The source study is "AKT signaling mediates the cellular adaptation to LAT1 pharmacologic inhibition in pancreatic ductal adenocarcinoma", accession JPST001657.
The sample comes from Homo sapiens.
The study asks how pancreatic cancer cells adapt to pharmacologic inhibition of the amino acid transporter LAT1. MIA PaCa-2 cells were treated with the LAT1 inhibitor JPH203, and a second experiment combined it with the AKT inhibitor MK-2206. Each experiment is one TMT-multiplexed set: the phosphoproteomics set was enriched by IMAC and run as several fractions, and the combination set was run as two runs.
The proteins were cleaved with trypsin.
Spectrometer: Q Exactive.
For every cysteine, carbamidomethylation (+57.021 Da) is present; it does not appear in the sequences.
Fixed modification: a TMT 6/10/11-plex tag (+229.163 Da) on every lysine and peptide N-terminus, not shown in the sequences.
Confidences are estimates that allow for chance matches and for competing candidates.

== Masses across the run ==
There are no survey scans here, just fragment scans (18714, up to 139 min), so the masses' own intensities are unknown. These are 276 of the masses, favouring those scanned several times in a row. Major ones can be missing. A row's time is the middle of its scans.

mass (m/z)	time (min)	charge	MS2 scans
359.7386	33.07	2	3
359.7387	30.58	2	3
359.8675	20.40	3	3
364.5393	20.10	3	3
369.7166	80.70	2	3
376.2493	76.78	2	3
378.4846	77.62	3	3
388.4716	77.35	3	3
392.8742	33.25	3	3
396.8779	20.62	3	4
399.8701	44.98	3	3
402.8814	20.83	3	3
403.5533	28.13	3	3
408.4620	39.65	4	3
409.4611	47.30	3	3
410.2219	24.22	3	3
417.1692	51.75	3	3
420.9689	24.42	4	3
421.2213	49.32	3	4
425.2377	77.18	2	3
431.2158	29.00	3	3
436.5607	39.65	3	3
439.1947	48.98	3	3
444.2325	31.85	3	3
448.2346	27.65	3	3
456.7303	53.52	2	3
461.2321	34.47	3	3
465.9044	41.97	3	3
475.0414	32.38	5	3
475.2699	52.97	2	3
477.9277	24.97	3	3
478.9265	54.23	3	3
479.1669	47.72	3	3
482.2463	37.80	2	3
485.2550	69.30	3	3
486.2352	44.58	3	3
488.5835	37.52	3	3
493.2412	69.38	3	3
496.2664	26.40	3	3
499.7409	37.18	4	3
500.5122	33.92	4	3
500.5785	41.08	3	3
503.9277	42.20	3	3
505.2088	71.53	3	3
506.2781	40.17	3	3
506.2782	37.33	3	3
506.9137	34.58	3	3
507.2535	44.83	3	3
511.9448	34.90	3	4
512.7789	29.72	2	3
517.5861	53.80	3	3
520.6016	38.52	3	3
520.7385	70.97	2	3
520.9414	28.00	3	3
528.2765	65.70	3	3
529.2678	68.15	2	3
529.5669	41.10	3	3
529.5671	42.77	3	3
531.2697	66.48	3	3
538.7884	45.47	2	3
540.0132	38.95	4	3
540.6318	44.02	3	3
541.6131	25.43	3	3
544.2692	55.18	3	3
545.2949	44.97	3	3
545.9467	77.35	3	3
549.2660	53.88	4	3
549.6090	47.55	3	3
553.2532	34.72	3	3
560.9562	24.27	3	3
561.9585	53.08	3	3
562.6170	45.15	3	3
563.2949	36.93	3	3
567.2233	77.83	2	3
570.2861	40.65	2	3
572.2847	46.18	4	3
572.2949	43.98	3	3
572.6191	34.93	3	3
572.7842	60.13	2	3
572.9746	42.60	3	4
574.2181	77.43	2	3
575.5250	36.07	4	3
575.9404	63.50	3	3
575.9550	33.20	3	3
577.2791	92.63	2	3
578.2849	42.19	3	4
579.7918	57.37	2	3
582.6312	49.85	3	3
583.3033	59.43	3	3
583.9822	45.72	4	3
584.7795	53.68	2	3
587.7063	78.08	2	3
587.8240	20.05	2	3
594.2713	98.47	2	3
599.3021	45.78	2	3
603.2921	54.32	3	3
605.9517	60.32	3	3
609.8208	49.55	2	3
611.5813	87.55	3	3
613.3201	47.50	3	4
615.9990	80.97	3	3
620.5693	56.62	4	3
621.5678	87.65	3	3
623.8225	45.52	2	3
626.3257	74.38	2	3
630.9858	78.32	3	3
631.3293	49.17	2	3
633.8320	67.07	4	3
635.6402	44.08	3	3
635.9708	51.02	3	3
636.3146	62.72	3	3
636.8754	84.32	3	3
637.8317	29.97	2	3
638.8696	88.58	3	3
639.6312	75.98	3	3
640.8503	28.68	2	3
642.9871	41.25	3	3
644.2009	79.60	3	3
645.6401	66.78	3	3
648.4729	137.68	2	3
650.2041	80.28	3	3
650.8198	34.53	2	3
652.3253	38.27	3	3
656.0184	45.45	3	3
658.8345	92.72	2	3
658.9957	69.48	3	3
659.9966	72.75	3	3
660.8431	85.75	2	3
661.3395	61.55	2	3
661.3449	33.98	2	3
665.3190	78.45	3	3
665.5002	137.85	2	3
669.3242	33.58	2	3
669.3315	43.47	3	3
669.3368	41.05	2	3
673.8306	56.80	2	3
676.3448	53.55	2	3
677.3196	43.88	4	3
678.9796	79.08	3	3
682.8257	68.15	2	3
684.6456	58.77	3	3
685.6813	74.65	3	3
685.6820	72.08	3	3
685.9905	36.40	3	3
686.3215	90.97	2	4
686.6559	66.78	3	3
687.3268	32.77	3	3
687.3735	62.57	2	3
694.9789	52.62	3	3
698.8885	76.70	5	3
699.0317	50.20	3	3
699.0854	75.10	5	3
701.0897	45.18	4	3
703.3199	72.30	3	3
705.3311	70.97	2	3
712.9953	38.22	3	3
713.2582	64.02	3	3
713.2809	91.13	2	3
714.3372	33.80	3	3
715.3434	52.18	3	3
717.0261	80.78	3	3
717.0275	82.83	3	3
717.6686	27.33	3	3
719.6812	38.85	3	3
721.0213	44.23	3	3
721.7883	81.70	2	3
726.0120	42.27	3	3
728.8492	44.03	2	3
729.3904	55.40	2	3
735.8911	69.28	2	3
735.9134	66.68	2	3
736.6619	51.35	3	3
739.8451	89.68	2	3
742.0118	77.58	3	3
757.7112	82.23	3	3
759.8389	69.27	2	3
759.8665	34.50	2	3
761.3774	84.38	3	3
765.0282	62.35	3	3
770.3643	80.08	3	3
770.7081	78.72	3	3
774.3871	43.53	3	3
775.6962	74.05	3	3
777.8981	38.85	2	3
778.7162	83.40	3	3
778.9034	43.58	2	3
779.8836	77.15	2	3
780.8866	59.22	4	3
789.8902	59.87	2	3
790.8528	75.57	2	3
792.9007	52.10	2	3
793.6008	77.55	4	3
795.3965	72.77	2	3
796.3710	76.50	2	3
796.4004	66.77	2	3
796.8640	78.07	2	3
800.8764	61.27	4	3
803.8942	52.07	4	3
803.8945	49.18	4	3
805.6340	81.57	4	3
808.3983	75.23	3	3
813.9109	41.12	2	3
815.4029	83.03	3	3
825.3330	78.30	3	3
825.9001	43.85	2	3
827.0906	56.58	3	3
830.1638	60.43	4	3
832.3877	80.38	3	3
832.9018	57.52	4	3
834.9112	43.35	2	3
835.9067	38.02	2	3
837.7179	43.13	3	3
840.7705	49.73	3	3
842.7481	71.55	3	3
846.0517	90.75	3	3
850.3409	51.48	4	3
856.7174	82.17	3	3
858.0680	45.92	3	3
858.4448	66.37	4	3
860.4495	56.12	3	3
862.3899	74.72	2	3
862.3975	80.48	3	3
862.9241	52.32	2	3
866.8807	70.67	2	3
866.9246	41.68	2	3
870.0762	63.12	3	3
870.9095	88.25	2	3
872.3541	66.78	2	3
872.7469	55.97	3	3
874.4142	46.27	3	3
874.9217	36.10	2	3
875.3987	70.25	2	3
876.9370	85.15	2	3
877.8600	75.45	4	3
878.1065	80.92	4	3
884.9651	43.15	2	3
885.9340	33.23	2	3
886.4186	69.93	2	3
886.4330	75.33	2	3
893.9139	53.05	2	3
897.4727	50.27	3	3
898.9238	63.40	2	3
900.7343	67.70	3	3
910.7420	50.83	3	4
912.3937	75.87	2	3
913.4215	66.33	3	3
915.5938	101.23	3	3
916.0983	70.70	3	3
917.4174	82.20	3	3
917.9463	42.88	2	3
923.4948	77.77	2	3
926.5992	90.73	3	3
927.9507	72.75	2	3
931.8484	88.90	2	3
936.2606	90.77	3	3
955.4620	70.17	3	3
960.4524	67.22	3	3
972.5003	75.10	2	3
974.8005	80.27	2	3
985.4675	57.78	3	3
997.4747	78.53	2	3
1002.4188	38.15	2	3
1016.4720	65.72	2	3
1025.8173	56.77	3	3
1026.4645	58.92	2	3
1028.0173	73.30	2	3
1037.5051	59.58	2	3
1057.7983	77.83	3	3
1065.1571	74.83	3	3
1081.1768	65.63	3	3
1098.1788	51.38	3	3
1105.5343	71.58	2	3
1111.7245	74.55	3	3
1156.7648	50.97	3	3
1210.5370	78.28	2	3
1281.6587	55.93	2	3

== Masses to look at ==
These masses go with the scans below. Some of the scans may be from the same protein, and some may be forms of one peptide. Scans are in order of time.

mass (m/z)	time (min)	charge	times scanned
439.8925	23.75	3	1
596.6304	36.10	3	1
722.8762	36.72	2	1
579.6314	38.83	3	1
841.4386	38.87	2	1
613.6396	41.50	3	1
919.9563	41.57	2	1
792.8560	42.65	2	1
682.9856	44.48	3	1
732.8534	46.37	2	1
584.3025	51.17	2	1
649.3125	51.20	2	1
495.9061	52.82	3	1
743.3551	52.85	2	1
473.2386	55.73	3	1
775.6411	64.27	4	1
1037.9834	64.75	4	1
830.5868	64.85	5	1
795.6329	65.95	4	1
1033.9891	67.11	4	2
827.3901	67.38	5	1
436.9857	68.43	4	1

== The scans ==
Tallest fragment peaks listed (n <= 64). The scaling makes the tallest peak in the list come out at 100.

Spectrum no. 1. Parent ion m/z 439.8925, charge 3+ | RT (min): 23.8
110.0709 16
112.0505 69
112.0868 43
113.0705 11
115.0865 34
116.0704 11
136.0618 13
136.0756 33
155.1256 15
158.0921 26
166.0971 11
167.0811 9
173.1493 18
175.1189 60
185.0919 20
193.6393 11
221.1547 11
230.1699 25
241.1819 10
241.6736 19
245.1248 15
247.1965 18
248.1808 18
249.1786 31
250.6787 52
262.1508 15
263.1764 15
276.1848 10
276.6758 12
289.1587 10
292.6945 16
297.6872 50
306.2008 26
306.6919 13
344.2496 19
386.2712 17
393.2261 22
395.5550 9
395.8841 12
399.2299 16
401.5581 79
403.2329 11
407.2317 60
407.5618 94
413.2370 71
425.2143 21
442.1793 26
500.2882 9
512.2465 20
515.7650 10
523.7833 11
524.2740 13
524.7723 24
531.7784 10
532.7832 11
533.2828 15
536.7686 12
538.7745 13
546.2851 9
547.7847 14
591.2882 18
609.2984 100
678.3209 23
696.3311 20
Likeliest peptide: RRS(ph)PSYSR
Estimated confidence: 99%
Protein: Cyclin-dependent kinase 13 (CDK13, Q14004) (or a close relative)
Annotated peaks: 112.0868 = immonium R-NH3 | 136.0756 = immonium Y | 158.0921 = y1-NH3 | 175.1189 = y1 | 193.6393 = b1²⁺ | 230.1699 = intact tag | 245.1248 = y2-NH3 | 262.1508 = y2 | 263.1764 = b2-NH3²⁺ | 306.2008 = b3-H3PO4²⁺ | 386.2712 = b1 | 407.2317 = precursor-H3PO4³⁺ | 425.2143 = y3 | 512.2465 = y4 | 591.2882 = y5-H2O | 609.2984 = y5 | 678.3209 = y6-H3PO4

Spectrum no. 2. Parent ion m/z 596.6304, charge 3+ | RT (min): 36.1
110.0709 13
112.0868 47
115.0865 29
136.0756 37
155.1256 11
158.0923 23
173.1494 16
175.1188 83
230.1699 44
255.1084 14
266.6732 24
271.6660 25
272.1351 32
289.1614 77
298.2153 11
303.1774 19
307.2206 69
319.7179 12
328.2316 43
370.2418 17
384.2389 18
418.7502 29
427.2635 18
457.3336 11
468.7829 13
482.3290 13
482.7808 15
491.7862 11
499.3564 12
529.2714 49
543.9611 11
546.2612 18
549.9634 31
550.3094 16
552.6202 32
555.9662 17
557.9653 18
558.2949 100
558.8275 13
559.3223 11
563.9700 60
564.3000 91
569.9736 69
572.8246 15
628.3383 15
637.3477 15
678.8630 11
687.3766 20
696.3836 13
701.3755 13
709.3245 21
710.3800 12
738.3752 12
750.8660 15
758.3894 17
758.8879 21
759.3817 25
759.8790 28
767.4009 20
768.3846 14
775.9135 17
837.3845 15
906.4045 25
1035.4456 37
Likeliest peptide: LRRES(ph)QYQENR
Estimated confidence: 99%
Protein: DISP complex protein LRCH3 (LRCH3, Q96II8)
Annotated peaks: 112.0868 = immonium R-NH3 | 136.0756 = immonium Y | 158.0923 = y1-NH3 | 175.1188 = y1 | 230.1699 = intact tag | 272.1351 = y2-NH3 | 289.1614 = y2 | 319.7179 = b3-NH3²⁺ | 328.2316 = b3²⁺ | 384.2389 = b4-NH3²⁺ | 427.2635 = b5-H3PO4²⁺ | 482.3290 = b2-NH3 | 499.3564 = b2 | 546.2612 = y4 | 563.9700 = precursor-H3PO4³⁺ | 564.3000 = precursor-H3PO4³⁺ 13C | 572.8246 = b7-H3PO4²⁺ | 701.3755 = b9-H3PO4²⁺ | 709.3245 = y5 | 758.3894 = b10-H3PO4²⁺ | 758.8879 = b10-H3PO4²⁺ 13C | 837.3845 = y6 | 906.4045 = y7-H3PO4 | 1035.4456 = y8-H3PO4

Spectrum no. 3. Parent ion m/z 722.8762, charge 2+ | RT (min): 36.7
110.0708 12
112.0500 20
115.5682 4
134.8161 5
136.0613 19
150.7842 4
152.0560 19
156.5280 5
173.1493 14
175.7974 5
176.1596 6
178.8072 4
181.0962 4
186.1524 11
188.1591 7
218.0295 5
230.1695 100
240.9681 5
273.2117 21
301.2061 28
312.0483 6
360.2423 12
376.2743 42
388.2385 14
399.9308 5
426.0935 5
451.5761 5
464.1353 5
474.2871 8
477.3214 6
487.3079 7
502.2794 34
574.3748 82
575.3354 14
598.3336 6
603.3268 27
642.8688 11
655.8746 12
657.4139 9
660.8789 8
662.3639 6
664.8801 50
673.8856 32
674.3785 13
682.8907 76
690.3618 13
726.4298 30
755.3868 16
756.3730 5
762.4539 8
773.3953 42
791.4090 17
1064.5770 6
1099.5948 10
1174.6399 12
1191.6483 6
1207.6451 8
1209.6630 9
Likeliest peptide: ASNTST(ph)PTK
Estimated confidence: 98%
Protein: Cyclin-dependent kinase 13 (CDK13, Q14004)
Annotated peaks: 230.1695 = intact tag | 273.2117 = a1 | 301.2061 = b1 | 360.2423 = a2 | 376.2743 = y1 | 388.2385 = b2 | 474.2871 = a3 | 477.3214 = y2 | 502.2794 = b3 | 574.3748 = y3 | 575.3354 = a4 | 603.3268 = b4 | 657.4139 = y4-H3PO4 | 662.3639 = a5 | 673.8856 = precursor-H3PO4²⁺ | 690.3618 = b5 | 755.3868 = y4 | 773.3953 = b6-H3PO4

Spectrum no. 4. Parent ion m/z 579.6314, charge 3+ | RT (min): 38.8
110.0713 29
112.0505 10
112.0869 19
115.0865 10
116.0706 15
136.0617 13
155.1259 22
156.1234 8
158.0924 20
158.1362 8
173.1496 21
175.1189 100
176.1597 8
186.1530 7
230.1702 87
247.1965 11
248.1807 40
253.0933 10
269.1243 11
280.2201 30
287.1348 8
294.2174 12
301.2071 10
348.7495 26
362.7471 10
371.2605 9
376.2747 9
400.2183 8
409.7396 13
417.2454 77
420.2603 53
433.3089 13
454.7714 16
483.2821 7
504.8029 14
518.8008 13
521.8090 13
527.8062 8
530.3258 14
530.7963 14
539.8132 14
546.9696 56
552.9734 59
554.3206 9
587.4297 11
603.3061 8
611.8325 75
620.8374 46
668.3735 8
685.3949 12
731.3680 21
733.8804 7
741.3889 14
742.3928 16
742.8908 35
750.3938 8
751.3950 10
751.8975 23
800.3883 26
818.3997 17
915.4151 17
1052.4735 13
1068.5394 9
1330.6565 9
Likeliest peptide: KHDS(ph)GAADLER
Estimated confidence: 99%
Protein: Huntingtin-interacting protein K (HYPK, Q9NX55)
Annotated peaks: 110.0713 = immonium H | 112.0869 = immonium R-NH3 | 158.0924 = y1-NH3 | 175.1189 = y1 | 230.1702 = intact tag | 253.0933 = HD internal | 287.1348 = y2-NH3 | 294.2174 = b1²⁺ | 362.7471 = b2²⁺ | 400.2183 = y3-NH3 | 417.2454 = y3 | 420.2603 = b3²⁺ | 454.7714 = b4-H3PO4²⁺ | 483.2821 = b5-H3PO4²⁺ | 518.8008 = b6-H3PO4²⁺ | 546.9696 = precursor-H3PO4³⁺ | 554.3206 = b7-H3PO4²⁺ | 587.4297 = b1 | 603.3061 = y5 | 611.8325 = b8-H3PO4²⁺ | 668.3735 = b9-H3PO4²⁺ | 731.3680 = y7 | 800.3883 = y8-H3PO4 | 915.4151 = y9-H3PO4 | 1052.4735 = y10-H3PO4

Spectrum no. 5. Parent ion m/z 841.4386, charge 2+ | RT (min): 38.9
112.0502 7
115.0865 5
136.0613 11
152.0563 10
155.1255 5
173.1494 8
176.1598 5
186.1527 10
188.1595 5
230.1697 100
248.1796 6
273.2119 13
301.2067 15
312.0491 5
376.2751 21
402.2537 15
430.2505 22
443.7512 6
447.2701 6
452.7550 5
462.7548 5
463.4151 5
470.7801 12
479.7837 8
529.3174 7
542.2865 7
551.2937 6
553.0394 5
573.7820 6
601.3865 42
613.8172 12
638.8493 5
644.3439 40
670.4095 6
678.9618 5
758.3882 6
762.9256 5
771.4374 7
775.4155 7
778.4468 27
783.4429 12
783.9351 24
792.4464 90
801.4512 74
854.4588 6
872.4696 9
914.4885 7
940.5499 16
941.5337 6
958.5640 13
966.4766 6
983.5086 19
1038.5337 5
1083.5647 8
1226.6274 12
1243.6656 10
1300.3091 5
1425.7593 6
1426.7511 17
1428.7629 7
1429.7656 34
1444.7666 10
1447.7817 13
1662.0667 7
Likeliest peptide: AEVDNRS(ph)PQK
Estimated confidence: 99%
Protein: ORC ubiquitin ligase 1 (OBI1, Q5W0B1)
Annotated peaks: 230.1697 = intact tag | 273.2119 = a1 | 301.2067 = b1 | 376.2751 = y1 | 402.2537 = a2 | 430.2505 = b2 | 470.7801 = y6-H3PO4²⁺ | 529.3174 = b3 | 601.3865 = y3 | 644.3439 = b4 | 670.4095 = y4-H3PO4 | 758.3882 = b5 | 792.4464 = precursor-H3PO4²⁺ | 914.4885 = b6 | 940.5499 = y6-H3PO4 | 983.5086 = b7-H3PO4 | 1038.5337 = y6

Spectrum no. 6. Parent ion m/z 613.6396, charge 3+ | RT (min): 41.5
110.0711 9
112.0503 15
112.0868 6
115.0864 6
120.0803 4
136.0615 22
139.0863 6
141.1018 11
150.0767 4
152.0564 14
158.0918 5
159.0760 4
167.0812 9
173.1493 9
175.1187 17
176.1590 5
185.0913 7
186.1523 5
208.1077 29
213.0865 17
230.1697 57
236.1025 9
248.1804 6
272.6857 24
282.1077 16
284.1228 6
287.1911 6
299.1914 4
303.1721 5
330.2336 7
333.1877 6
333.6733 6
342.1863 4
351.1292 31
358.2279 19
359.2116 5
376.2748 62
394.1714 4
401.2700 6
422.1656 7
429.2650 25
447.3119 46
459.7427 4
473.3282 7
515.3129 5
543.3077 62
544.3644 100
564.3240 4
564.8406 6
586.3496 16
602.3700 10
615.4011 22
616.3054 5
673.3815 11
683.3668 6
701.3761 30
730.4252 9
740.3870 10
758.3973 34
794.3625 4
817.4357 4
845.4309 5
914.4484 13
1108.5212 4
Likeliest peptide: GAANASGSS(ph)PDAPAK
Estimated confidence: 98%
Protein: Triple functional domain protein (TRIO, O75962)
Annotated peaks: 159.0760 = AS internal | 185.0913 = PD-CO internal | 213.0865 = PD internal | 230.1697 = intact tag | 272.6857 = y3²⁺ | 284.1228 = PDA internal | 287.1911 = b1 | 330.2336 = a2 | 358.2279 = b2 | 376.2748 = y1 | 401.2700 = a3 | 429.2650 = b3 | 447.3119 = y2 | 515.3129 = a4 | 543.3077 = b4 | 544.3644 = y3 | 615.4011 = y4 | 673.3815 = a6 | 683.3668 = b6-H2O | 701.3761 = b6 | 730.4252 = y5 | 740.3870 = b7-H2O | 758.3973 = b7 | 817.4357 = a8 | 845.4309 = b8 | 914.4484 = b9-H3PO4

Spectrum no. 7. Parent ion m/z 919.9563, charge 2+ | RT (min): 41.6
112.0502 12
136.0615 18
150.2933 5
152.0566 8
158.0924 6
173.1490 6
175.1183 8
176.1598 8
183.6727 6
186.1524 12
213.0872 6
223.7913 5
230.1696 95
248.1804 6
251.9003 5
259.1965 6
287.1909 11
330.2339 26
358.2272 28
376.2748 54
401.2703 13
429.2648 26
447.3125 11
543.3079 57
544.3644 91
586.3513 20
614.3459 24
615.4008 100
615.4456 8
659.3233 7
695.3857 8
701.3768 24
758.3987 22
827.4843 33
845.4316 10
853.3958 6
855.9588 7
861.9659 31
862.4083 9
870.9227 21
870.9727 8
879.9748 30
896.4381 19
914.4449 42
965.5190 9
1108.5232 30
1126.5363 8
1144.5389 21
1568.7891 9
Same neutral mass as scan 6, at another charge and at about the same time. The peaks in common include that scan's b4, b6, b7, b8, y1, y2, y3 and y4.
Likeliest peptide: GAANASGSS(ph)PDAPAK
Estimated confidence: 98%
Protein: Triple functional domain protein (TRIO, O75962)
Annotated peaks: 213.0872 = PD internal | 230.1696 = intact tag | 259.1965 = a1 | 287.1909 = b1 | 330.2339 = a2 | 358.2272 = b2 | 376.2748 = y1 | 401.2703 = a3 | 429.2648 = b3 | 447.3125 = y2 | 543.3079 = b4 | 544.3644 = y3 | 586.3513 = a5 | 614.3459 = b5 | 615.4008 = y4 | 701.3768 = b6 | 758.3987 = b7 | 827.4843 = y6 | 845.4316 = b8 | 870.9727 = precursor-H3PO4²⁺ | 914.4449 = b9-H3PO4 | 1126.5363 = b11-H3PO4

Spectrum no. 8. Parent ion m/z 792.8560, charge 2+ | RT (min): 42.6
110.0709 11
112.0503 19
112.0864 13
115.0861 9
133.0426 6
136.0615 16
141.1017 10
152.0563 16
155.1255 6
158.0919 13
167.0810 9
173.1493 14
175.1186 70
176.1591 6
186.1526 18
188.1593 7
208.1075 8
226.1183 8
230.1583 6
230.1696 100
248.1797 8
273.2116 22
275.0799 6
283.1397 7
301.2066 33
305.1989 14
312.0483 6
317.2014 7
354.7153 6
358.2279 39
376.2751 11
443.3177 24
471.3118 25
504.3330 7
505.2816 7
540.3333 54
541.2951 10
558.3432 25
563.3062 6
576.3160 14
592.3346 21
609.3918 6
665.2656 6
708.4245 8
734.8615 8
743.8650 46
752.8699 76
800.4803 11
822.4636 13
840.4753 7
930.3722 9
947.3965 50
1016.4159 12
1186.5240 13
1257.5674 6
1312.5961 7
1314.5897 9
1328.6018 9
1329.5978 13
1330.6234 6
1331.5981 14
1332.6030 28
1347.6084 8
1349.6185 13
Likeliest peptide: AGLS(ph)PANCQSDR
Estimated confidence: 99%
Protein: Ribosome biogenesis protein BMS1 homolog (BMS1, Q14692)
Annotated peaks: 112.0864 = immonium R-NH3 | 133.0426 = immonium C(cam) | 158.0919 = y1-NH3 | 175.1186 = y1 | 230.1696 = intact tag | 273.2116 = a1 | 275.0799 = NC internal | 283.1397 = PAN internal | 301.2066 = b1 | 358.2279 = b2 | 443.3177 = a3 | 471.3118 = b3 | 540.3333 = b4-H3PO4 | 665.2656 = y5 | 708.4245 = b6-H3PO4 | 743.8650 = precursor-H3PO4²⁺ | 822.4636 = b7-H3PO4 | 930.3722 = y8-NH3 | 947.3965 = y8 | 1016.4159 = y9-H3PO4 | 1186.5240 = y11-H3PO4

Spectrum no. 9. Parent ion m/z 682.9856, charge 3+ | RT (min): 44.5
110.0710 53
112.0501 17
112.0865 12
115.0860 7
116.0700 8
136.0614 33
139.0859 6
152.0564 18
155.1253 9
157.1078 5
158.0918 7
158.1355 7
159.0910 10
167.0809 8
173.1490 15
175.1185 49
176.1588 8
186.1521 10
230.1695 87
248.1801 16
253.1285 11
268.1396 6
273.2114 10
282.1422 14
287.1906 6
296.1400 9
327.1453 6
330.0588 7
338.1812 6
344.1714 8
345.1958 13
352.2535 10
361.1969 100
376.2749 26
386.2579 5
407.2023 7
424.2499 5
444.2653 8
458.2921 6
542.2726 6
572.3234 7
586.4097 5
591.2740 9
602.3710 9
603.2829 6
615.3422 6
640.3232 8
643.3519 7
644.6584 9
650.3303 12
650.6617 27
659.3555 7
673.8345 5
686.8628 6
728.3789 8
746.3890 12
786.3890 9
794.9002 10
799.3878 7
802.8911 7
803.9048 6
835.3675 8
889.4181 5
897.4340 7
Likeliest peptide: DVQSSLTHSSRDS(ph)YR
Estimated confidence: 60%
Could also be: DVQSSLT(ph)HSSRDSYR (10%); DVQSSLTHSS(ph)RDSYR (10%); DVQSSLTHS(ph)SRDSYR (10%)
Same sequence; the site is what is uncertain.
Protein: NK-tumor recognition protein (NKTR, P30414)
Annotated peaks (best match): 110.0710 = immonium H | 112.0865 = immonium R-NH3 | 157.1078 = y1-H2O | 158.0918 = y1-NH3 | 175.1185 = y1 | 230.1695 = intact tag | 338.1812 = y2 | 345.1958 = b1 | 407.2023 = y3-H3PO4 | 444.2653 = b2 | 572.3234 = b3 | 650.3303 = precursor-H3PO4³⁺ | 650.6617 = precursor-H3PO4³⁺ 13C | 659.3555 = b4 | 728.3789 = b5-H2O | 746.3890 = b5 | 802.8911 = y14-H3PO4²⁺

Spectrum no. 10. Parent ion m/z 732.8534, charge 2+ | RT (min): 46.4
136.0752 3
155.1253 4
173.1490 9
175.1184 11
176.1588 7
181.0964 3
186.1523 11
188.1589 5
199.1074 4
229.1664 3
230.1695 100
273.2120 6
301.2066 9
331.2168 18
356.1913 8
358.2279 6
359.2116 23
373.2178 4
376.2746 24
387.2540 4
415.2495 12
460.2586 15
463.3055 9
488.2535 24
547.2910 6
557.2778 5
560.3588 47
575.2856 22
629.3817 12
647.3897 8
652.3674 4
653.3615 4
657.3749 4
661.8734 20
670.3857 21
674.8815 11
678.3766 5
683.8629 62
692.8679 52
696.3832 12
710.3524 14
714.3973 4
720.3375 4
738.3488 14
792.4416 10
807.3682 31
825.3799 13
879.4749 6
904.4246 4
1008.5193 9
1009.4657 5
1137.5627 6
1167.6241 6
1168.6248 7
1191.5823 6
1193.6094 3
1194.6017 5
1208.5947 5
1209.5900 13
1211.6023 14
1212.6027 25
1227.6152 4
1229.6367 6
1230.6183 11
Likeliest peptide: EESYS(ph)PSK
Estimated confidence: 99%
Protein: Remodeling and spacing factor 1 (RSF1, Q96T23)
Annotated peaks: 136.0752 = immonium Y | 230.1695 = intact tag | 331.2168 = a1 | 359.2116 = b1 | 376.2746 = y1 | 460.2586 = a2 | 463.3055 = y2 | 488.2535 = b2 | 547.2910 = a3 | 557.2778 = b3-H2O | 560.3588 = y3 | 575.2856 = b3 | 629.3817 = y4-H3PO4 | 683.8629 = precursor-H3PO4²⁺ | 710.3524 = a4 | 720.3375 = b4-H2O | 738.3488 = b4 | 792.4416 = y5-H3PO4 | 807.3682 = b5-H3PO4 | 879.4749 = y6-H3PO4 | 904.4246 = b6-H3PO4 | 1008.5193 = y7-H3PO4

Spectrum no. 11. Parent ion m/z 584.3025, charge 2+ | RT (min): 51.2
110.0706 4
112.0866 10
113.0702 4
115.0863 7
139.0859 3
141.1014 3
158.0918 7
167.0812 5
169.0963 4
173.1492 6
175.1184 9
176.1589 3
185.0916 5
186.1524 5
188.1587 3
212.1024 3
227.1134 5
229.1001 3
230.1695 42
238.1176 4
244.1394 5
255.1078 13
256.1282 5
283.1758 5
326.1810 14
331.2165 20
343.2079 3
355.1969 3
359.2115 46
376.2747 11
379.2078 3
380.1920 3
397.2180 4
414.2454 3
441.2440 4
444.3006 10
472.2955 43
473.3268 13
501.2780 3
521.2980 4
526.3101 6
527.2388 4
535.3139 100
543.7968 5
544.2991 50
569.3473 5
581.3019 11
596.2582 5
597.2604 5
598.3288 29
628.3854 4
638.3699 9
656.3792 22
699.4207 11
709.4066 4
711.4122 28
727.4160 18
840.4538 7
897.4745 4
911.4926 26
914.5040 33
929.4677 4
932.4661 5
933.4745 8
Likeliest peptide: ELPSAVS(ph)R
Estimated confidence: 99%
Protein: Dynamin-1-like protein (DNM1L, O00429)
Annotated peaks: 112.0866 = immonium R-NH3 | 158.0918 = y1-NH3 | 167.0812 = PS-H2O internal | 175.1184 = y1 | 185.0916 = PS internal | 230.1695 = intact tag | 238.1176 = PSA-H2O internal | 244.1394 = y2-H3PO4 | 256.1282 = PSA internal | 331.2165 = a1 | 343.2079 = y3-H3PO4 | 355.1969 = PSAV internal | 359.2115 = b1 | 414.2454 = y4-H3PO4 | 444.3006 = a2 | 472.2955 = b2 | 501.2780 = y5-H3PO4 | 535.3139 = precursor-H3PO4²⁺ | 569.3473 = b3 | 598.3288 = y6-H3PO4 | 628.3854 = a4 | 638.3699 = b4-H2O | 656.3792 = b4 | 699.4207 = a5 | 709.4066 = b5-H2O | 711.4122 = y7-H3PO4 | 727.4160 = b5

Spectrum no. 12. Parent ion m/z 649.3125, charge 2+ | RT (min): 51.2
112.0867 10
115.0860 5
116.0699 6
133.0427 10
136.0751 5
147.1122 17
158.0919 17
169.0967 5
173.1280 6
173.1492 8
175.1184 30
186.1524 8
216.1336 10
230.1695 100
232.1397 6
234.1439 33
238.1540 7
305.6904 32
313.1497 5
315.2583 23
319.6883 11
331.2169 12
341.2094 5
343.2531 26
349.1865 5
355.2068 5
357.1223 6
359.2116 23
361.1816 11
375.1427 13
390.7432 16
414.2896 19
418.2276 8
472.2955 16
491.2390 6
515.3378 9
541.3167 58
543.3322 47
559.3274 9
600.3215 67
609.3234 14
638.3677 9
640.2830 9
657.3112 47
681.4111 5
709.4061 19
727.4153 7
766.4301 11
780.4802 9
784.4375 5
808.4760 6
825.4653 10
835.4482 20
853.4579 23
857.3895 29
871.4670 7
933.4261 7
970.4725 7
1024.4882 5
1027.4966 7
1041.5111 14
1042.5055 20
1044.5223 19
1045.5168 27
Likeliest peptide: IAEPS(ph)VCGR
Estimated confidence: 99%
Protein: DNA replication licensing factor MCM4 (MCM4, P33991)
Annotated peaks: 112.0867 = immonium R-NH3 | 133.0427 = immonium C(cam) | 158.0919 = y1-NH3 | 175.1184 = y1 | 230.1695 = intact tag | 232.1397 = y2 | 315.2583 = a1 | 343.2531 = b1 | 375.1427 = y3-NH3 | 414.2896 = b2 | 491.2390 = y4 | 515.3378 = a3 | 543.3322 = b3 | 600.3215 = precursor-H3PO4²⁺ | 657.3112 = y6-H3PO4 | 709.4061 = b5-H3PO4 | 808.4760 = b6-H3PO4 | 857.3895 = y8-H3PO4

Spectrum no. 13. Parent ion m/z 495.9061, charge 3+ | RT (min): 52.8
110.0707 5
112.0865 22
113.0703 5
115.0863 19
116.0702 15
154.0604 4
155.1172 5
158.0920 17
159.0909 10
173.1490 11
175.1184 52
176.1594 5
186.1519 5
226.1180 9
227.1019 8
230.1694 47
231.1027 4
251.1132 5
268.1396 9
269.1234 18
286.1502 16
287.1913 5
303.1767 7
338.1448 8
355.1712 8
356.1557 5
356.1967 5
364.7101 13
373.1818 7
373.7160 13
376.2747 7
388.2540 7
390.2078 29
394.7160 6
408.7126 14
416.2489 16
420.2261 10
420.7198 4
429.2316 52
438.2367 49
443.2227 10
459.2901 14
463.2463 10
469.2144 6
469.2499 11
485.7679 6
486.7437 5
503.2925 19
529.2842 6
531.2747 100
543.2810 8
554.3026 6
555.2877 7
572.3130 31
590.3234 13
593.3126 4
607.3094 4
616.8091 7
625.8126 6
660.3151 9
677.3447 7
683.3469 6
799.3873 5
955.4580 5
Likeliest peptide: WDERS(ph)LSQR
Estimated confidence: 99%
Protein: NK-tumor recognition protein (NKTR, P30414)
Annotated peaks: 112.0865 = immonium R-NH3 | 158.0920 = y1-NH3 | 159.0909 = immonium W | 175.1184 = y1 | 230.1694 = intact tag | 286.1502 = y2-NH3 | 303.1767 = y2 | 364.7101 = y6-H3PO4²⁺ | 373.1818 = y3-NH3 | 388.2540 = a1 | 390.2078 = y3 | 408.7126 = b4²⁺ | 416.2489 = b1 | 429.2316 = y7-H3PO4²⁺ | 443.2227 = b5-H3PO4²⁺ | 463.2463 = precursor-H3PO4³⁺ | 469.2144 = y7-H2O²⁺ | 486.7437 = y8-H3PO4²⁺ | 503.2925 = y4 | 531.2747 = b2 | 543.2810 = b7-H3PO4²⁺ | 572.3130 = y5-H3PO4 | 607.3094 = b8-H3PO4²⁺ | 660.3151 = b3 | 799.3873 = b4-NH3

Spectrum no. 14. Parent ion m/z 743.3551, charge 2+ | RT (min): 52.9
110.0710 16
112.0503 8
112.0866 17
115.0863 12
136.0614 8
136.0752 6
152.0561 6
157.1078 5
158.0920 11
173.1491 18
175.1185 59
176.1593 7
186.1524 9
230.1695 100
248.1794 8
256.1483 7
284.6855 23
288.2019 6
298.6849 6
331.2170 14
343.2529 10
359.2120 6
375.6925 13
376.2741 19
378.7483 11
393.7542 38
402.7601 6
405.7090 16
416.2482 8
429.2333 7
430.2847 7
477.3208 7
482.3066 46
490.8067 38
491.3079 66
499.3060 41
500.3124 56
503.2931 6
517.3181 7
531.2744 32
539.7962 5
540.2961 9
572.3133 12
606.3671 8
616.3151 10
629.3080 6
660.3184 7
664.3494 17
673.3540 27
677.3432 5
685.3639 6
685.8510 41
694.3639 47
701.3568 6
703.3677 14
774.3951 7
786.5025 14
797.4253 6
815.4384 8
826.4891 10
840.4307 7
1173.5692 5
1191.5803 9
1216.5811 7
Same neutral mass as scan 13, in a different charge state and at about the same time. The peaks in common include scan 13's b1, b2, b3, y1 and y4.
Likeliest peptide: WDERS(ph)LSQR
Estimated confidence: 95%
Could also be: WDERSLS(ph)QR (5%)
Same sequence; the site is what is uncertain.
Protein: NK-tumor recognition protein (NKTR, P30414)
Annotated peaks (best match): 112.0866 = immonium R-NH3 | 157.1078 = y1-H2O | 158.0920 = y1-NH3 | 175.1185 = y1 | 230.1695 = intact tag | 416.2482 = b1 | 429.2333 = y7-H3PO4²⁺ | 503.2931 = y4 | 531.2744 = b2 | 572.3133 = y5-H3PO4 | 660.3184 = b3 | 694.3639 = precursor-H3PO4²⁺

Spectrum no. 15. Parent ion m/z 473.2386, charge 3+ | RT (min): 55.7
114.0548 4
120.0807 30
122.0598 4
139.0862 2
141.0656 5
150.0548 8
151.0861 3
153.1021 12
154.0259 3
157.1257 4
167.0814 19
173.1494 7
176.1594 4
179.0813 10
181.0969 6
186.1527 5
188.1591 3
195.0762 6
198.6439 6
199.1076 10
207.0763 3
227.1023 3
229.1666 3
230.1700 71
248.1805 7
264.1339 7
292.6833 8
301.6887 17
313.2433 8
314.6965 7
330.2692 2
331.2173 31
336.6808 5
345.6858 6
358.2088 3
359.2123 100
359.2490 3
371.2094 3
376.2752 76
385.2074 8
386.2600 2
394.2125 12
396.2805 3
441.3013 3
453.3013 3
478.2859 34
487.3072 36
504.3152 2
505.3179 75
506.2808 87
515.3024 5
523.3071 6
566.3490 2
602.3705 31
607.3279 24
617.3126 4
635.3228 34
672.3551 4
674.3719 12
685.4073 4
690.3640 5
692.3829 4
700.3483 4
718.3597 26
Likeliest peptide: EFET(ph)PEK
Estimated confidence: 99%
Protein: Nucleolar protein 58 (NOP58, Q9Y2X3)
Annotated peaks: 120.0807 = immonium F | 199.1076 = PE-CO internal | 227.1023 = PE internal | 230.1700 = intact tag | 292.6833 = y3-H2O²⁺ | 301.6887 = y3²⁺ | 331.2173 = a1 | 359.2123 = b1 | 359.2490 = y1-NH3 | 376.2752 = y1 | 478.2859 = a2 | 487.3072 = y2-H2O | 505.3179 = y2 | 506.2808 = b2 | 602.3705 = y3 | 607.3279 = a3 | 617.3126 = b3-H2O | 635.3228 = b3 | 685.4073 = y4-H3PO4 | 718.3597 = b4-H3PO4

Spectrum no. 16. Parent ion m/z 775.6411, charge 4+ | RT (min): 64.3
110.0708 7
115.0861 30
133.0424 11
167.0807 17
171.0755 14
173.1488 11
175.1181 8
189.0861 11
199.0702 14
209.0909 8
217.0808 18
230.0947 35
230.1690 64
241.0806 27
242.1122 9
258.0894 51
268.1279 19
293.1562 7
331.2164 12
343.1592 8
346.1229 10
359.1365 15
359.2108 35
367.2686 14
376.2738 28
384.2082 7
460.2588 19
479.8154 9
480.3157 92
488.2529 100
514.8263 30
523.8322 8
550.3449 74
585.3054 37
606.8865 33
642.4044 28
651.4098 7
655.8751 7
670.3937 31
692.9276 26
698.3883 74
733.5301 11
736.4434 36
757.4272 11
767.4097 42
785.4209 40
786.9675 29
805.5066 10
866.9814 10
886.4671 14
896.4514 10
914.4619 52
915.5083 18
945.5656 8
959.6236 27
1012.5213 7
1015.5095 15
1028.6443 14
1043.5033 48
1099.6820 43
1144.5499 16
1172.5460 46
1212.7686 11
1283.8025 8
Likeliest peptide: EEPLSEEEPCTSTAIAS(ph)PEKK
Estimated confidence: 99%
Protein: Nucleolar protein 58 (NOP58, Q9Y2X3)
Annotated peaks: 133.0424 = immonium C(cam) | 171.0755 = TS-H2O internal | 189.0861 = TS internal | 199.0702 = SE-H2O internal | 217.0808 = SE internal | 230.0947 = PC-CO internal | 230.1690 = intact tag | 258.0894 = PC internal | 331.2164 = a1 | 346.1229 = SEE internal | 359.1365 = PCT internal | 359.2108 = b1 | 367.2686 = y2²⁺ | 376.2738 = y1 | 460.2588 = a2 | 480.3157 = y4²⁺ | 488.2529 = b2 | 514.8263 = y5-H3PO4²⁺ | 550.3449 = y6-H3PO4²⁺ | 585.3054 = b3 | 606.8865 = y7-H3PO4²⁺ | 642.4044 = y8-H3PO4²⁺ | 655.8751 = y7²⁺ | 670.3937 = a4 | 692.9276 = y9-H3PO4²⁺ | 698.3883 = b4 | 733.5301 = y2 | 736.4434 = y10-H3PO4²⁺ | 757.4272 = a5 | 767.4097 = b5-H2O | 785.4209 = b5 | 786.9675 = y11-H3PO4²⁺ | 866.9814 = y12-H3PO4²⁺ | 886.4671 = a6 | 896.4514 = b6-H2O | 914.4619 = b6 | 915.5083 = y13-H3PO4²⁺ | 959.6236 = y4 | 1015.5095 = a7 | 1028.6443 = y5-H3PO4 | 1043.5033 = b7 | 1099.6820 = y6-H3PO4 | 1144.5499 = a8 | 1172.5460 = b8 | 1212.7686 = y7-H3PO4 | 1283.8025 = y8-H3PO4

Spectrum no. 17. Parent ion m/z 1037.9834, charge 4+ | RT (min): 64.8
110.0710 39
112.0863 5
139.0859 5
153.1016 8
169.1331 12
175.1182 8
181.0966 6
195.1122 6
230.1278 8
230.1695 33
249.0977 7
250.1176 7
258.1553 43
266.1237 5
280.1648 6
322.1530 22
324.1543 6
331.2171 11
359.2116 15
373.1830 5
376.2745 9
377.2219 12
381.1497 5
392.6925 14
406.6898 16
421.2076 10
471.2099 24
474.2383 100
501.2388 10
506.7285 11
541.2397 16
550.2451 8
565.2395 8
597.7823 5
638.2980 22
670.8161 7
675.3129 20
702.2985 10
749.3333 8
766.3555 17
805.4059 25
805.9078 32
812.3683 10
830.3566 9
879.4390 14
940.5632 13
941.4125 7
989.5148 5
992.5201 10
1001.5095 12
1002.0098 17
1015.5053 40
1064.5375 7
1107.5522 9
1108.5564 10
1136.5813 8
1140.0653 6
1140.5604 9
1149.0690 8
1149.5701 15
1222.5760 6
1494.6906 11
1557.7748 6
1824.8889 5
Likeliest peptide: EN(deam)GS(ph)GHEASLQLRPPPEPSTPVSGQDDLIQHQDM(ox)R
Estimated confidence: 90%
Protein: Cyclin-dependent kinase 13 (CDK13, Q14004)
Annotated peaks: 110.0710 = immonium H | 112.0863 = immonium R-NH3 | 175.1182 = y1 | 230.1695 = intact tag | 258.1553 = y2-CH4SO | 322.1530 = y2 | 324.1543 = PPE internal | 331.2171 = a1 | 359.2116 = b1 | 373.1830 = y3-CH4SO | 381.1497 = HQD internal | 421.2076 = PPPE internal | 474.2383 = b2 | 501.2388 = y4-CH4SO | 541.2397 = b9-H3PO4²⁺ | 565.2395 = y4 | 597.7823 = b10-H3PO4²⁺ | 638.2980 = y5-CH4SO | 702.2985 = y5 | 766.3555 = y6-CH4SO | 830.3566 = y6 | 879.4390 = y7-CH4SO | 992.5201 = y8-CH4SO | 1107.5522 = y9-CH4SO | 1108.5564 = y9-CH4SO 13C | 1149.0690 = b20-H3PO4²⁺ | 1149.5701 = b20-H3PO4²⁺ 13C | 1222.5760 = y10-CH4SO | 1494.6906 = y13-CH4SO

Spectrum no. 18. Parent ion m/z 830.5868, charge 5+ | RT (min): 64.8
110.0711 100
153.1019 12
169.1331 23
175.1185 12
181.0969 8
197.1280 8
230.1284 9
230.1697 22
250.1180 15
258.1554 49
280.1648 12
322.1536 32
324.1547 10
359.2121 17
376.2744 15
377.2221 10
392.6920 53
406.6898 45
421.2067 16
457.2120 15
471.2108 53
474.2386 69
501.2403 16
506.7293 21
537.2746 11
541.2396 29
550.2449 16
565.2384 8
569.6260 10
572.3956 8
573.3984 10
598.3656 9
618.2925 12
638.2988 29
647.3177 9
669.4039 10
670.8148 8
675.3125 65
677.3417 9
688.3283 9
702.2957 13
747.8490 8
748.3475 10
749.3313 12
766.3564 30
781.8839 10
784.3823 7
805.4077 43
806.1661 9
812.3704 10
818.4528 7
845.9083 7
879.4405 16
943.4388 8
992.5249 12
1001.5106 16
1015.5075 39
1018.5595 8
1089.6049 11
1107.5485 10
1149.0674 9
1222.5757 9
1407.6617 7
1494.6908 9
Likeliest peptide: EN(deam)GSGHEASLQLRPPPEPS(ph)TPVSGQDDLIQHQDM(ox)R
Estimated confidence: 40%
Could also be: something unlisted (60%)
Protein: Cyclin-dependent kinase 13 (CDK13, Q14004), if the peptide is right
Annotated peaks: 110.0711 = immonium H | 169.1331 = PV-CO internal | 175.1185 = y1 | 197.1280 = PV internal | 230.1697 = intact tag | 258.1554 = y2-CH4SO | 322.1536 = y2 | 324.1547 = PPE internal | 359.2121 = b1 | 406.6898 = b6²⁺ | 421.2067 = PPPE internal | 457.2120 = b2-NH3 | 471.2108 = b7²⁺ | 474.2386 = b2 | 501.2403 = y4-CH4SO | 506.7293 = b8²⁺ | 537.2746 = b13³⁺ | 541.2396 = b9-H2O²⁺ | 550.2449 = b9²⁺ | 565.2384 = y4 | 569.6260 = b14³⁺ | 618.2925 = b4 | 638.2988 = y5-CH4SO | 647.3177 = a5 | 670.8148 = b11²⁺ | 675.3125 = b5 | 677.3417 = b17³⁺ | 702.2957 = y5 | 766.3564 = y6-CH4SO | 784.3823 = a6 | 805.4077 = b13²⁺ | 812.3704 = b6 | 879.4405 = y7-CH4SO | 943.4388 = y7 | 992.5249 = y8-CH4SO | 1015.5075 = b17²⁺ | 1107.5485 = y9-CH4SO | 1149.0674 = b20-H3PO4²⁺ | 1222.5757 = y10-CH4SO | 1407.6617 = y12-CH4SO | 1494.6908 = y13-CH4SO

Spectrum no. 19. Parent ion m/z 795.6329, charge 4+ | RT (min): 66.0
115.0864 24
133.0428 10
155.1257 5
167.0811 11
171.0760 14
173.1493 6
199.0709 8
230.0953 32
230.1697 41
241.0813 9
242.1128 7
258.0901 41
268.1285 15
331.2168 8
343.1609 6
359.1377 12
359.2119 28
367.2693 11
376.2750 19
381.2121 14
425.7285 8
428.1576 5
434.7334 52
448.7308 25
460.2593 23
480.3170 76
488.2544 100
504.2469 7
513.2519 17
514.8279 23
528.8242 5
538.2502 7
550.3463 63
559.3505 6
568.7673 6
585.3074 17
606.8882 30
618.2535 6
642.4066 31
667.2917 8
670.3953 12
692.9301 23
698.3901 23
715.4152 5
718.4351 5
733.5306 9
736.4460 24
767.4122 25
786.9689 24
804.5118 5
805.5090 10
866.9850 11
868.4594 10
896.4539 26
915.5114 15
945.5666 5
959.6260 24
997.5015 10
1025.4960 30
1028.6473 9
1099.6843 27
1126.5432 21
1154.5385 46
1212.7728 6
Against scan 16, the neutral mass is about 79.97 Da heavier. Shared peaks include that scan's b2, b3, b4, y1, y2, y2²⁺, y4 and y4²⁺.
Likeliest peptide: EEPLS(ph)EEEPCTSTAIAS(ph)PEKK
Estimated confidence: 99%
Protein: Nucleolar protein 58 (NOP58, Q9Y2X3)
Annotated peaks: 133.0428 = immonium C(cam) | 230.0953 = PC-CO internal | 230.1697 = intact tag | 258.0901 = PC internal | 331.2168 = a1 | 359.1377 = PCT internal | 359.2119 = b1 | 367.2693 = y2²⁺ | 376.2750 = y1 | 460.2593 = a2 | 480.3170 = y4²⁺ | 488.2544 = b2 | 514.8279 = y5-H3PO4²⁺ | 550.3463 = y6-H3PO4²⁺ | 585.3074 = b3 | 606.8882 = y7-H3PO4²⁺ | 618.2535 = PCTSTA internal | 642.4066 = y8-H3PO4²⁺ | 670.3953 = a4 | 692.9301 = y9-H3PO4²⁺ | 698.3901 = b4 | 733.5306 = y2 | 736.4460 = y10-H3PO4²⁺ | 767.4122 = b5-H3PO4 | 786.9689 = y11-H3PO4²⁺ | 866.9850 = y12-H3PO4²⁺ | 896.4539 = b6-H3PO4 | 915.5114 = y13-H3PO4²⁺ | 959.6260 = y4 | 1025.4960 = b7-H3PO4 | 1028.6473 = y5-H3PO4 | 1099.6843 = y6-H3PO4 | 1154.5385 = b8-H3PO4 | 1212.7728 = y7-H3PO4

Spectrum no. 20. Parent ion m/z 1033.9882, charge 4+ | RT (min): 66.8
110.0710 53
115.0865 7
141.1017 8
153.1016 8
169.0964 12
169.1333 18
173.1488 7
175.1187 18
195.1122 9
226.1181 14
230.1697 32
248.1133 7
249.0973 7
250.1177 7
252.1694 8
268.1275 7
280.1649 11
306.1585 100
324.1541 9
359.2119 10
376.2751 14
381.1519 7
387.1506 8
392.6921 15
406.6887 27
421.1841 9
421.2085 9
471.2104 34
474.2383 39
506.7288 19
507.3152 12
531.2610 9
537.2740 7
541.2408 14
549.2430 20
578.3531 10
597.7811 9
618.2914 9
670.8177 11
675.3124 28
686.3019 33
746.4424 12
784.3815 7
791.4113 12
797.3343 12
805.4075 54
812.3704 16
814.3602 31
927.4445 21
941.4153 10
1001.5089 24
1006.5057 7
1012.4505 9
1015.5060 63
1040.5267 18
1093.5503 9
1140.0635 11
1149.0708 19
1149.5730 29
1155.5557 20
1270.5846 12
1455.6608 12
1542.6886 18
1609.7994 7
Compared with scan 17, the neutral mass is about 15.98 Da lighter. Recurring here: that scan's b1, b2 and y1. Moved by the same mass: scan 17's y5 to 686.3019, y6 to 814.3602.
Likeliest peptide: EN(deam)GSGHEASLQLRPPPEPS(ph)TPVSGQDDLIQHQDMR
Estimated confidence: 90%
Protein: Cyclin-dependent kinase 13 (CDK13, Q14004)
Annotated peaks: 110.0710 = immonium H | 175.1187 = y1 | 195.1122 = PP internal | 230.1697 = intact tag | 306.1585 = y2 | 324.1541 = PPE internal | 359.2119 = b1 | 381.1519 = HQD internal | 406.6887 = b6²⁺ | 421.1841 = y3 | 421.2085 = PPPE internal | 471.2104 = b7²⁺ | 474.2383 = b2 | 506.7288 = b8²⁺ | 531.2610 = b3 | 537.2740 = b13³⁺ | 541.2408 = b9-H2O²⁺ | 549.2430 = y4 | 597.7811 = b10-H2O²⁺ | 618.2914 = b4 | 670.8177 = b11²⁺ | 675.3124 = b5 | 686.3019 = y5 | 784.3815 = a6 | 797.3343 = y6-NH3 | 805.4075 = b13²⁺ | 812.3704 = b6 | 814.3602 = y6 | 927.4445 = y7 | 941.4153 = b7 | 1006.5057 = b17-H2O²⁺ | 1012.4505 = b8 | 1015.5060 = b17²⁺ | 1040.5267 = y8 | 1149.0708 = b20-H3PO4²⁺ | 1149.5730 = b20-H3PO4²⁺ 13C | 1155.5557 = y9 | 1270.5846 = y10 | 1455.6608 = y12 | 1542.6886 = y13 | 1609.7994 = b13

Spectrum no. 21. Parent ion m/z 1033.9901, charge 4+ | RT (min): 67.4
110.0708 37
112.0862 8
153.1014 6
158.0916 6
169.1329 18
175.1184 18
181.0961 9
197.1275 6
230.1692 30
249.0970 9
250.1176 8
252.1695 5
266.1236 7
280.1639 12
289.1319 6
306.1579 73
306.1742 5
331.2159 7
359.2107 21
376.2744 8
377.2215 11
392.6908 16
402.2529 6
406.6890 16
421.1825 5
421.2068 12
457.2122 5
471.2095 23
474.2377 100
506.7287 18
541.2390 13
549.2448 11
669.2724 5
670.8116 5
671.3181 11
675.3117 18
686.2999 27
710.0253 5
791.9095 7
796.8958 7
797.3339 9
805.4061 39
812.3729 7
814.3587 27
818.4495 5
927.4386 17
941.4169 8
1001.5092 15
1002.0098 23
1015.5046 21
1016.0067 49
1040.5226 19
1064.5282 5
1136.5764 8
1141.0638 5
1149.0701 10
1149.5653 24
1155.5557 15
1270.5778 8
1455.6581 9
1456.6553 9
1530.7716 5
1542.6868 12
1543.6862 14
Same precursor as scan 20. A modification may sit on another residue here, which would move the fragments between the two sites. Shared peaks include scan 20's y5, y6, y7, y8, y9, y10, y12 and y13.
Likeliest peptide: EN(deam)GS(ph)GHEASLQLRPPPEPSTPVSGQDDLIQHQDMR
Estimated confidence: 90%
Protein: Cyclin-dependent kinase 13 (CDK13, Q14004)
Annotated peaks: 110.0708 = immonium H | 112.0862 = immonium R-NH3 | 158.0916 = y1-NH3 | 169.1329 = PV-CO internal | 175.1184 = y1 | 197.1275 = PV internal | 230.1692 = intact tag | 266.1236 = QH internal | 289.1319 = y2-NH3 | 306.1579 = y2 | 331.2159 = a1 | 359.2107 = b1 | 421.1825 = y3 | 421.2068 = PPPE internal | 457.2122 = b2-NH3 | 474.2377 = b2 | 541.2390 = b9-H3PO4²⁺ | 549.2448 = y4 | 669.2724 = y5-NH3 | 675.3117 = y18³⁺ | 686.2999 = y5 | 797.3339 = y6-NH3 | 812.3729 = y14-H2O²⁺ | 814.3587 = y6 | 927.4386 = y7 | 1040.5226 = y8 | 1149.0701 = b20-H3PO4²⁺ | 1149.5653 = b20-H3PO4²⁺ 13C | 1155.5557 = y9 | 1270.5778 = y10 | 1455.6581 = y12 | 1456.6553 = y12 13C | 1542.6868 = y13 | 1543.6862 = y13 13C

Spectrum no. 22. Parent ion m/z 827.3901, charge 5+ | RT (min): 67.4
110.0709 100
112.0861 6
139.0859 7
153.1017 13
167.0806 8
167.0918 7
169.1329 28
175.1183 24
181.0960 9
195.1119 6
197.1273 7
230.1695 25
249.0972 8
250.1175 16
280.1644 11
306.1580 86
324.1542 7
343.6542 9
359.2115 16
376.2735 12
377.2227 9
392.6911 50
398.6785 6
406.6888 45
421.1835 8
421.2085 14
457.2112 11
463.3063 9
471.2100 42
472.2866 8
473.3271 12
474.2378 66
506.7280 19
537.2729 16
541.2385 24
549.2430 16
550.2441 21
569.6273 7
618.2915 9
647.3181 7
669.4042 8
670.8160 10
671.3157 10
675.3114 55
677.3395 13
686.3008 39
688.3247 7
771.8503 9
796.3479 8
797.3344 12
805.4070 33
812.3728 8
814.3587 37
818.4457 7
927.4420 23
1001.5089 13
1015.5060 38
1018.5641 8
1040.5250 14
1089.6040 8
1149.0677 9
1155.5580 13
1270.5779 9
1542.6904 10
The same neutral mass as scan 20, in a different charge state. A modification may sit on another residue here, which would move the fragments between the two sites. Shared peaks include that scan's y4, y5, y6, y7, y8, y9, y10 and y13.
Likeliest peptide: EN(deam)GS(ph)GHEASLQLRPPPEPSTPVSGQDDLIQHQDMR
Estimated confidence: 90%
Protein: Cyclin-dependent kinase 13 (CDK13, Q14004)
Annotated peaks: 110.0709 = immonium H | 112.0861 = immonium R-NH3 | 169.1329 = PV-CO internal | 175.1183 = y1 | 195.1119 = PP internal | 197.1273 = PV internal | 230.1695 = intact tag | 306.1580 = y2 | 324.1542 = PPE internal | 343.6542 = y5²⁺ | 359.2115 = b1 | 398.6785 = y6-H2O²⁺ | 421.1835 = y3 | 421.2085 = PPPE internal | 457.2112 = b2-NH3 | 474.2378 = b2 | 541.2385 = b9-H3PO4²⁺ | 549.2430 = y4 | 686.3008 = y5 | 771.8503 = y13²⁺ | 796.3479 = y6-H2O | 797.3344 = y6-NH3 | 812.3728 = y14-H2O²⁺ | 814.3587 = y6 | 927.4420 = y7 | 1040.5250 = y8 | 1149.0677 = b20-H3PO4²⁺ | 1155.5580 = y9 | 1270.5779 = y10 | 1542.6904 = y13

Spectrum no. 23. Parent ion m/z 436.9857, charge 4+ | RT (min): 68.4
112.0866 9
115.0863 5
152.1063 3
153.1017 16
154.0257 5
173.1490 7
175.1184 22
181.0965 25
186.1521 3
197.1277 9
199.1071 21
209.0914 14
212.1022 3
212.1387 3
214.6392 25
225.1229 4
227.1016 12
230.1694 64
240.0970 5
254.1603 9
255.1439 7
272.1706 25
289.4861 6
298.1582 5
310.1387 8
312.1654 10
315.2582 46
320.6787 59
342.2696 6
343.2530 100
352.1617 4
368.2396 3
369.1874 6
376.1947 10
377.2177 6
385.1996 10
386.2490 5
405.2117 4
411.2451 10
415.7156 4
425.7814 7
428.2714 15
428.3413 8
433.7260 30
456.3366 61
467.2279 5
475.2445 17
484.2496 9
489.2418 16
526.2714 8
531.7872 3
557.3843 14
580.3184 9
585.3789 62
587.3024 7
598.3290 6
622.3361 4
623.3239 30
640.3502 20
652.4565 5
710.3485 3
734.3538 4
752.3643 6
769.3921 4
Likeliest peptide: ILELT(ph)PEPDRPR
Estimated confidence: 99%
Protein: Cyclin-dependent kinase 13 (CDK13, Q14004)
Annotated peaks: 112.0866 = immonium R-NH3 | 175.1184 = y1 | 199.1071 = PE-CO internal | 209.0914 = PE-H2O internal | 214.6392 = y3²⁺ | 227.1016 = PE internal | 230.1694 = intact tag | 254.1603 = y2-H2O | 255.1439 = y2-NH3 | 272.1706 = y2 | 289.4861 = y7³⁺ | 312.1654 = y5-NH3²⁺ | 315.2582 = a1 | 320.6787 = y5²⁺ | 343.2530 = b1 | 369.1874 = PDR internal | 376.1947 = y6-H2O²⁺ | 385.1996 = y6²⁺ | 411.2451 = y3-NH3 | 428.2714 = y3 | 428.3413 = a2 | 433.7260 = y7²⁺ | 456.3366 = b2 | 475.2445 = y8-H3PO4²⁺ | 526.2714 = y4-NH3 | 531.7872 = y9-H3PO4²⁺ | 557.3843 = a3 | 585.3789 = b3 | 622.3361 = y5-H2O | 623.3239 = y5-NH3 | 640.3502 = y5 | 752.3643 = y6-NH3 | 769.3921 = y6

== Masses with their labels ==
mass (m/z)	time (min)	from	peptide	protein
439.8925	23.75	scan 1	RRS(ph)PSYSR	CDK13 (or a close relative)
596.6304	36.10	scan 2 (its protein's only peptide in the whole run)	LRRES(ph)QYQENR	LRCH3 (rests on one peptide)
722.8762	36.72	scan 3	ASNTST(ph)PTK	CDK13
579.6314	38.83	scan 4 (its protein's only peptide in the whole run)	KHDS(ph)GAADLER	HYPK (rests on one peptide)
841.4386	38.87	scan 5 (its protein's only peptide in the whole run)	AEVDNRS(ph)PQK	OBI1 (rests on one peptide)
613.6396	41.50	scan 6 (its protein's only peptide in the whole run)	GAANASGSS(ph)PDAPAK	TRIO (rests on one peptide)
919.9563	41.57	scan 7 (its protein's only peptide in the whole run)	GAANASGSS(ph)PDAPAK	TRIO (rests on one peptide)
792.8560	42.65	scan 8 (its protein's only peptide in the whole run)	AGLS(ph)PANCQSDR	BMS1 (rests on one peptide)
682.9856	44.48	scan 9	DVQSSLTHSSRDS(ph)YR (site uncertain)	NKTR
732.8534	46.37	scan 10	EESYS(ph)PSK	RSF1
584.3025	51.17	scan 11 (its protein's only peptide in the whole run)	ELPSAVS(ph)R	DNM1L (rests on one peptide)
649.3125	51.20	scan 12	IAEPS(ph)VCGR	MCM4
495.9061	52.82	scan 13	WDERS(ph)LSQR	NKTR
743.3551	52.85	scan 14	WDERS(ph)LSQR (site uncertain)	NKTR
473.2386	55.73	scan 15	EFET(ph)PEK	NOP58
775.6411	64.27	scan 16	EEPLSEEEPCTSTAIAS(ph)PEKK	NOP58
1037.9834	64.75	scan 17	EN(deam)GS(ph)GHEASLQLRPPPEPSTPVSGQDDLIQHQDM(ox)R	CDK13
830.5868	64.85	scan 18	EN(deam)GSGHEASLQLRPPPEPS(ph)TPVSGQDDLIQHQDM(ox)R (only a guess)	CDK13, if the peptide is right
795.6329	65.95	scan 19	EEPLS(ph)EEEPCTSTAIAS(ph)PEKK	NOP58
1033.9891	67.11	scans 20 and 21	EN(deam)GSGHEASLQLRPPPEPS(ph)TPVSGQDDLIQHQDMR	CDK13
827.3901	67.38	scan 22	EN(deam)GS(ph)GHEASLQLRPPPEPSTPVSGQDDLIQHQDMR	CDK13
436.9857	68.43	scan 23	ILELT(ph)PEPDRPR	CDK13

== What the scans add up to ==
- Scans 1, 3, 17, 20, 21, 22 and 23: 4 peptides of Cyclin-dependent kinase 13 (CDK13, Q14004). These scans cover residues 365-372, 489-497 and 1207-1253 of its 1512 residues. 1 of the peptides could also come from a close relative. Scan 18 may belong here too.
- Scans 9, 13 and 14: 2 peptides of NK-tumor recognition protein (NKTR, P30414). These scans cover residues 397-405 and 506-520 of its 1462 residues.
- Scans 15, 16 and 19: 2 peptides of Nucleolar protein 58 (NOP58, Q9Y2X3). These scans cover residues 31-37 and 498-518 of its 529 residues.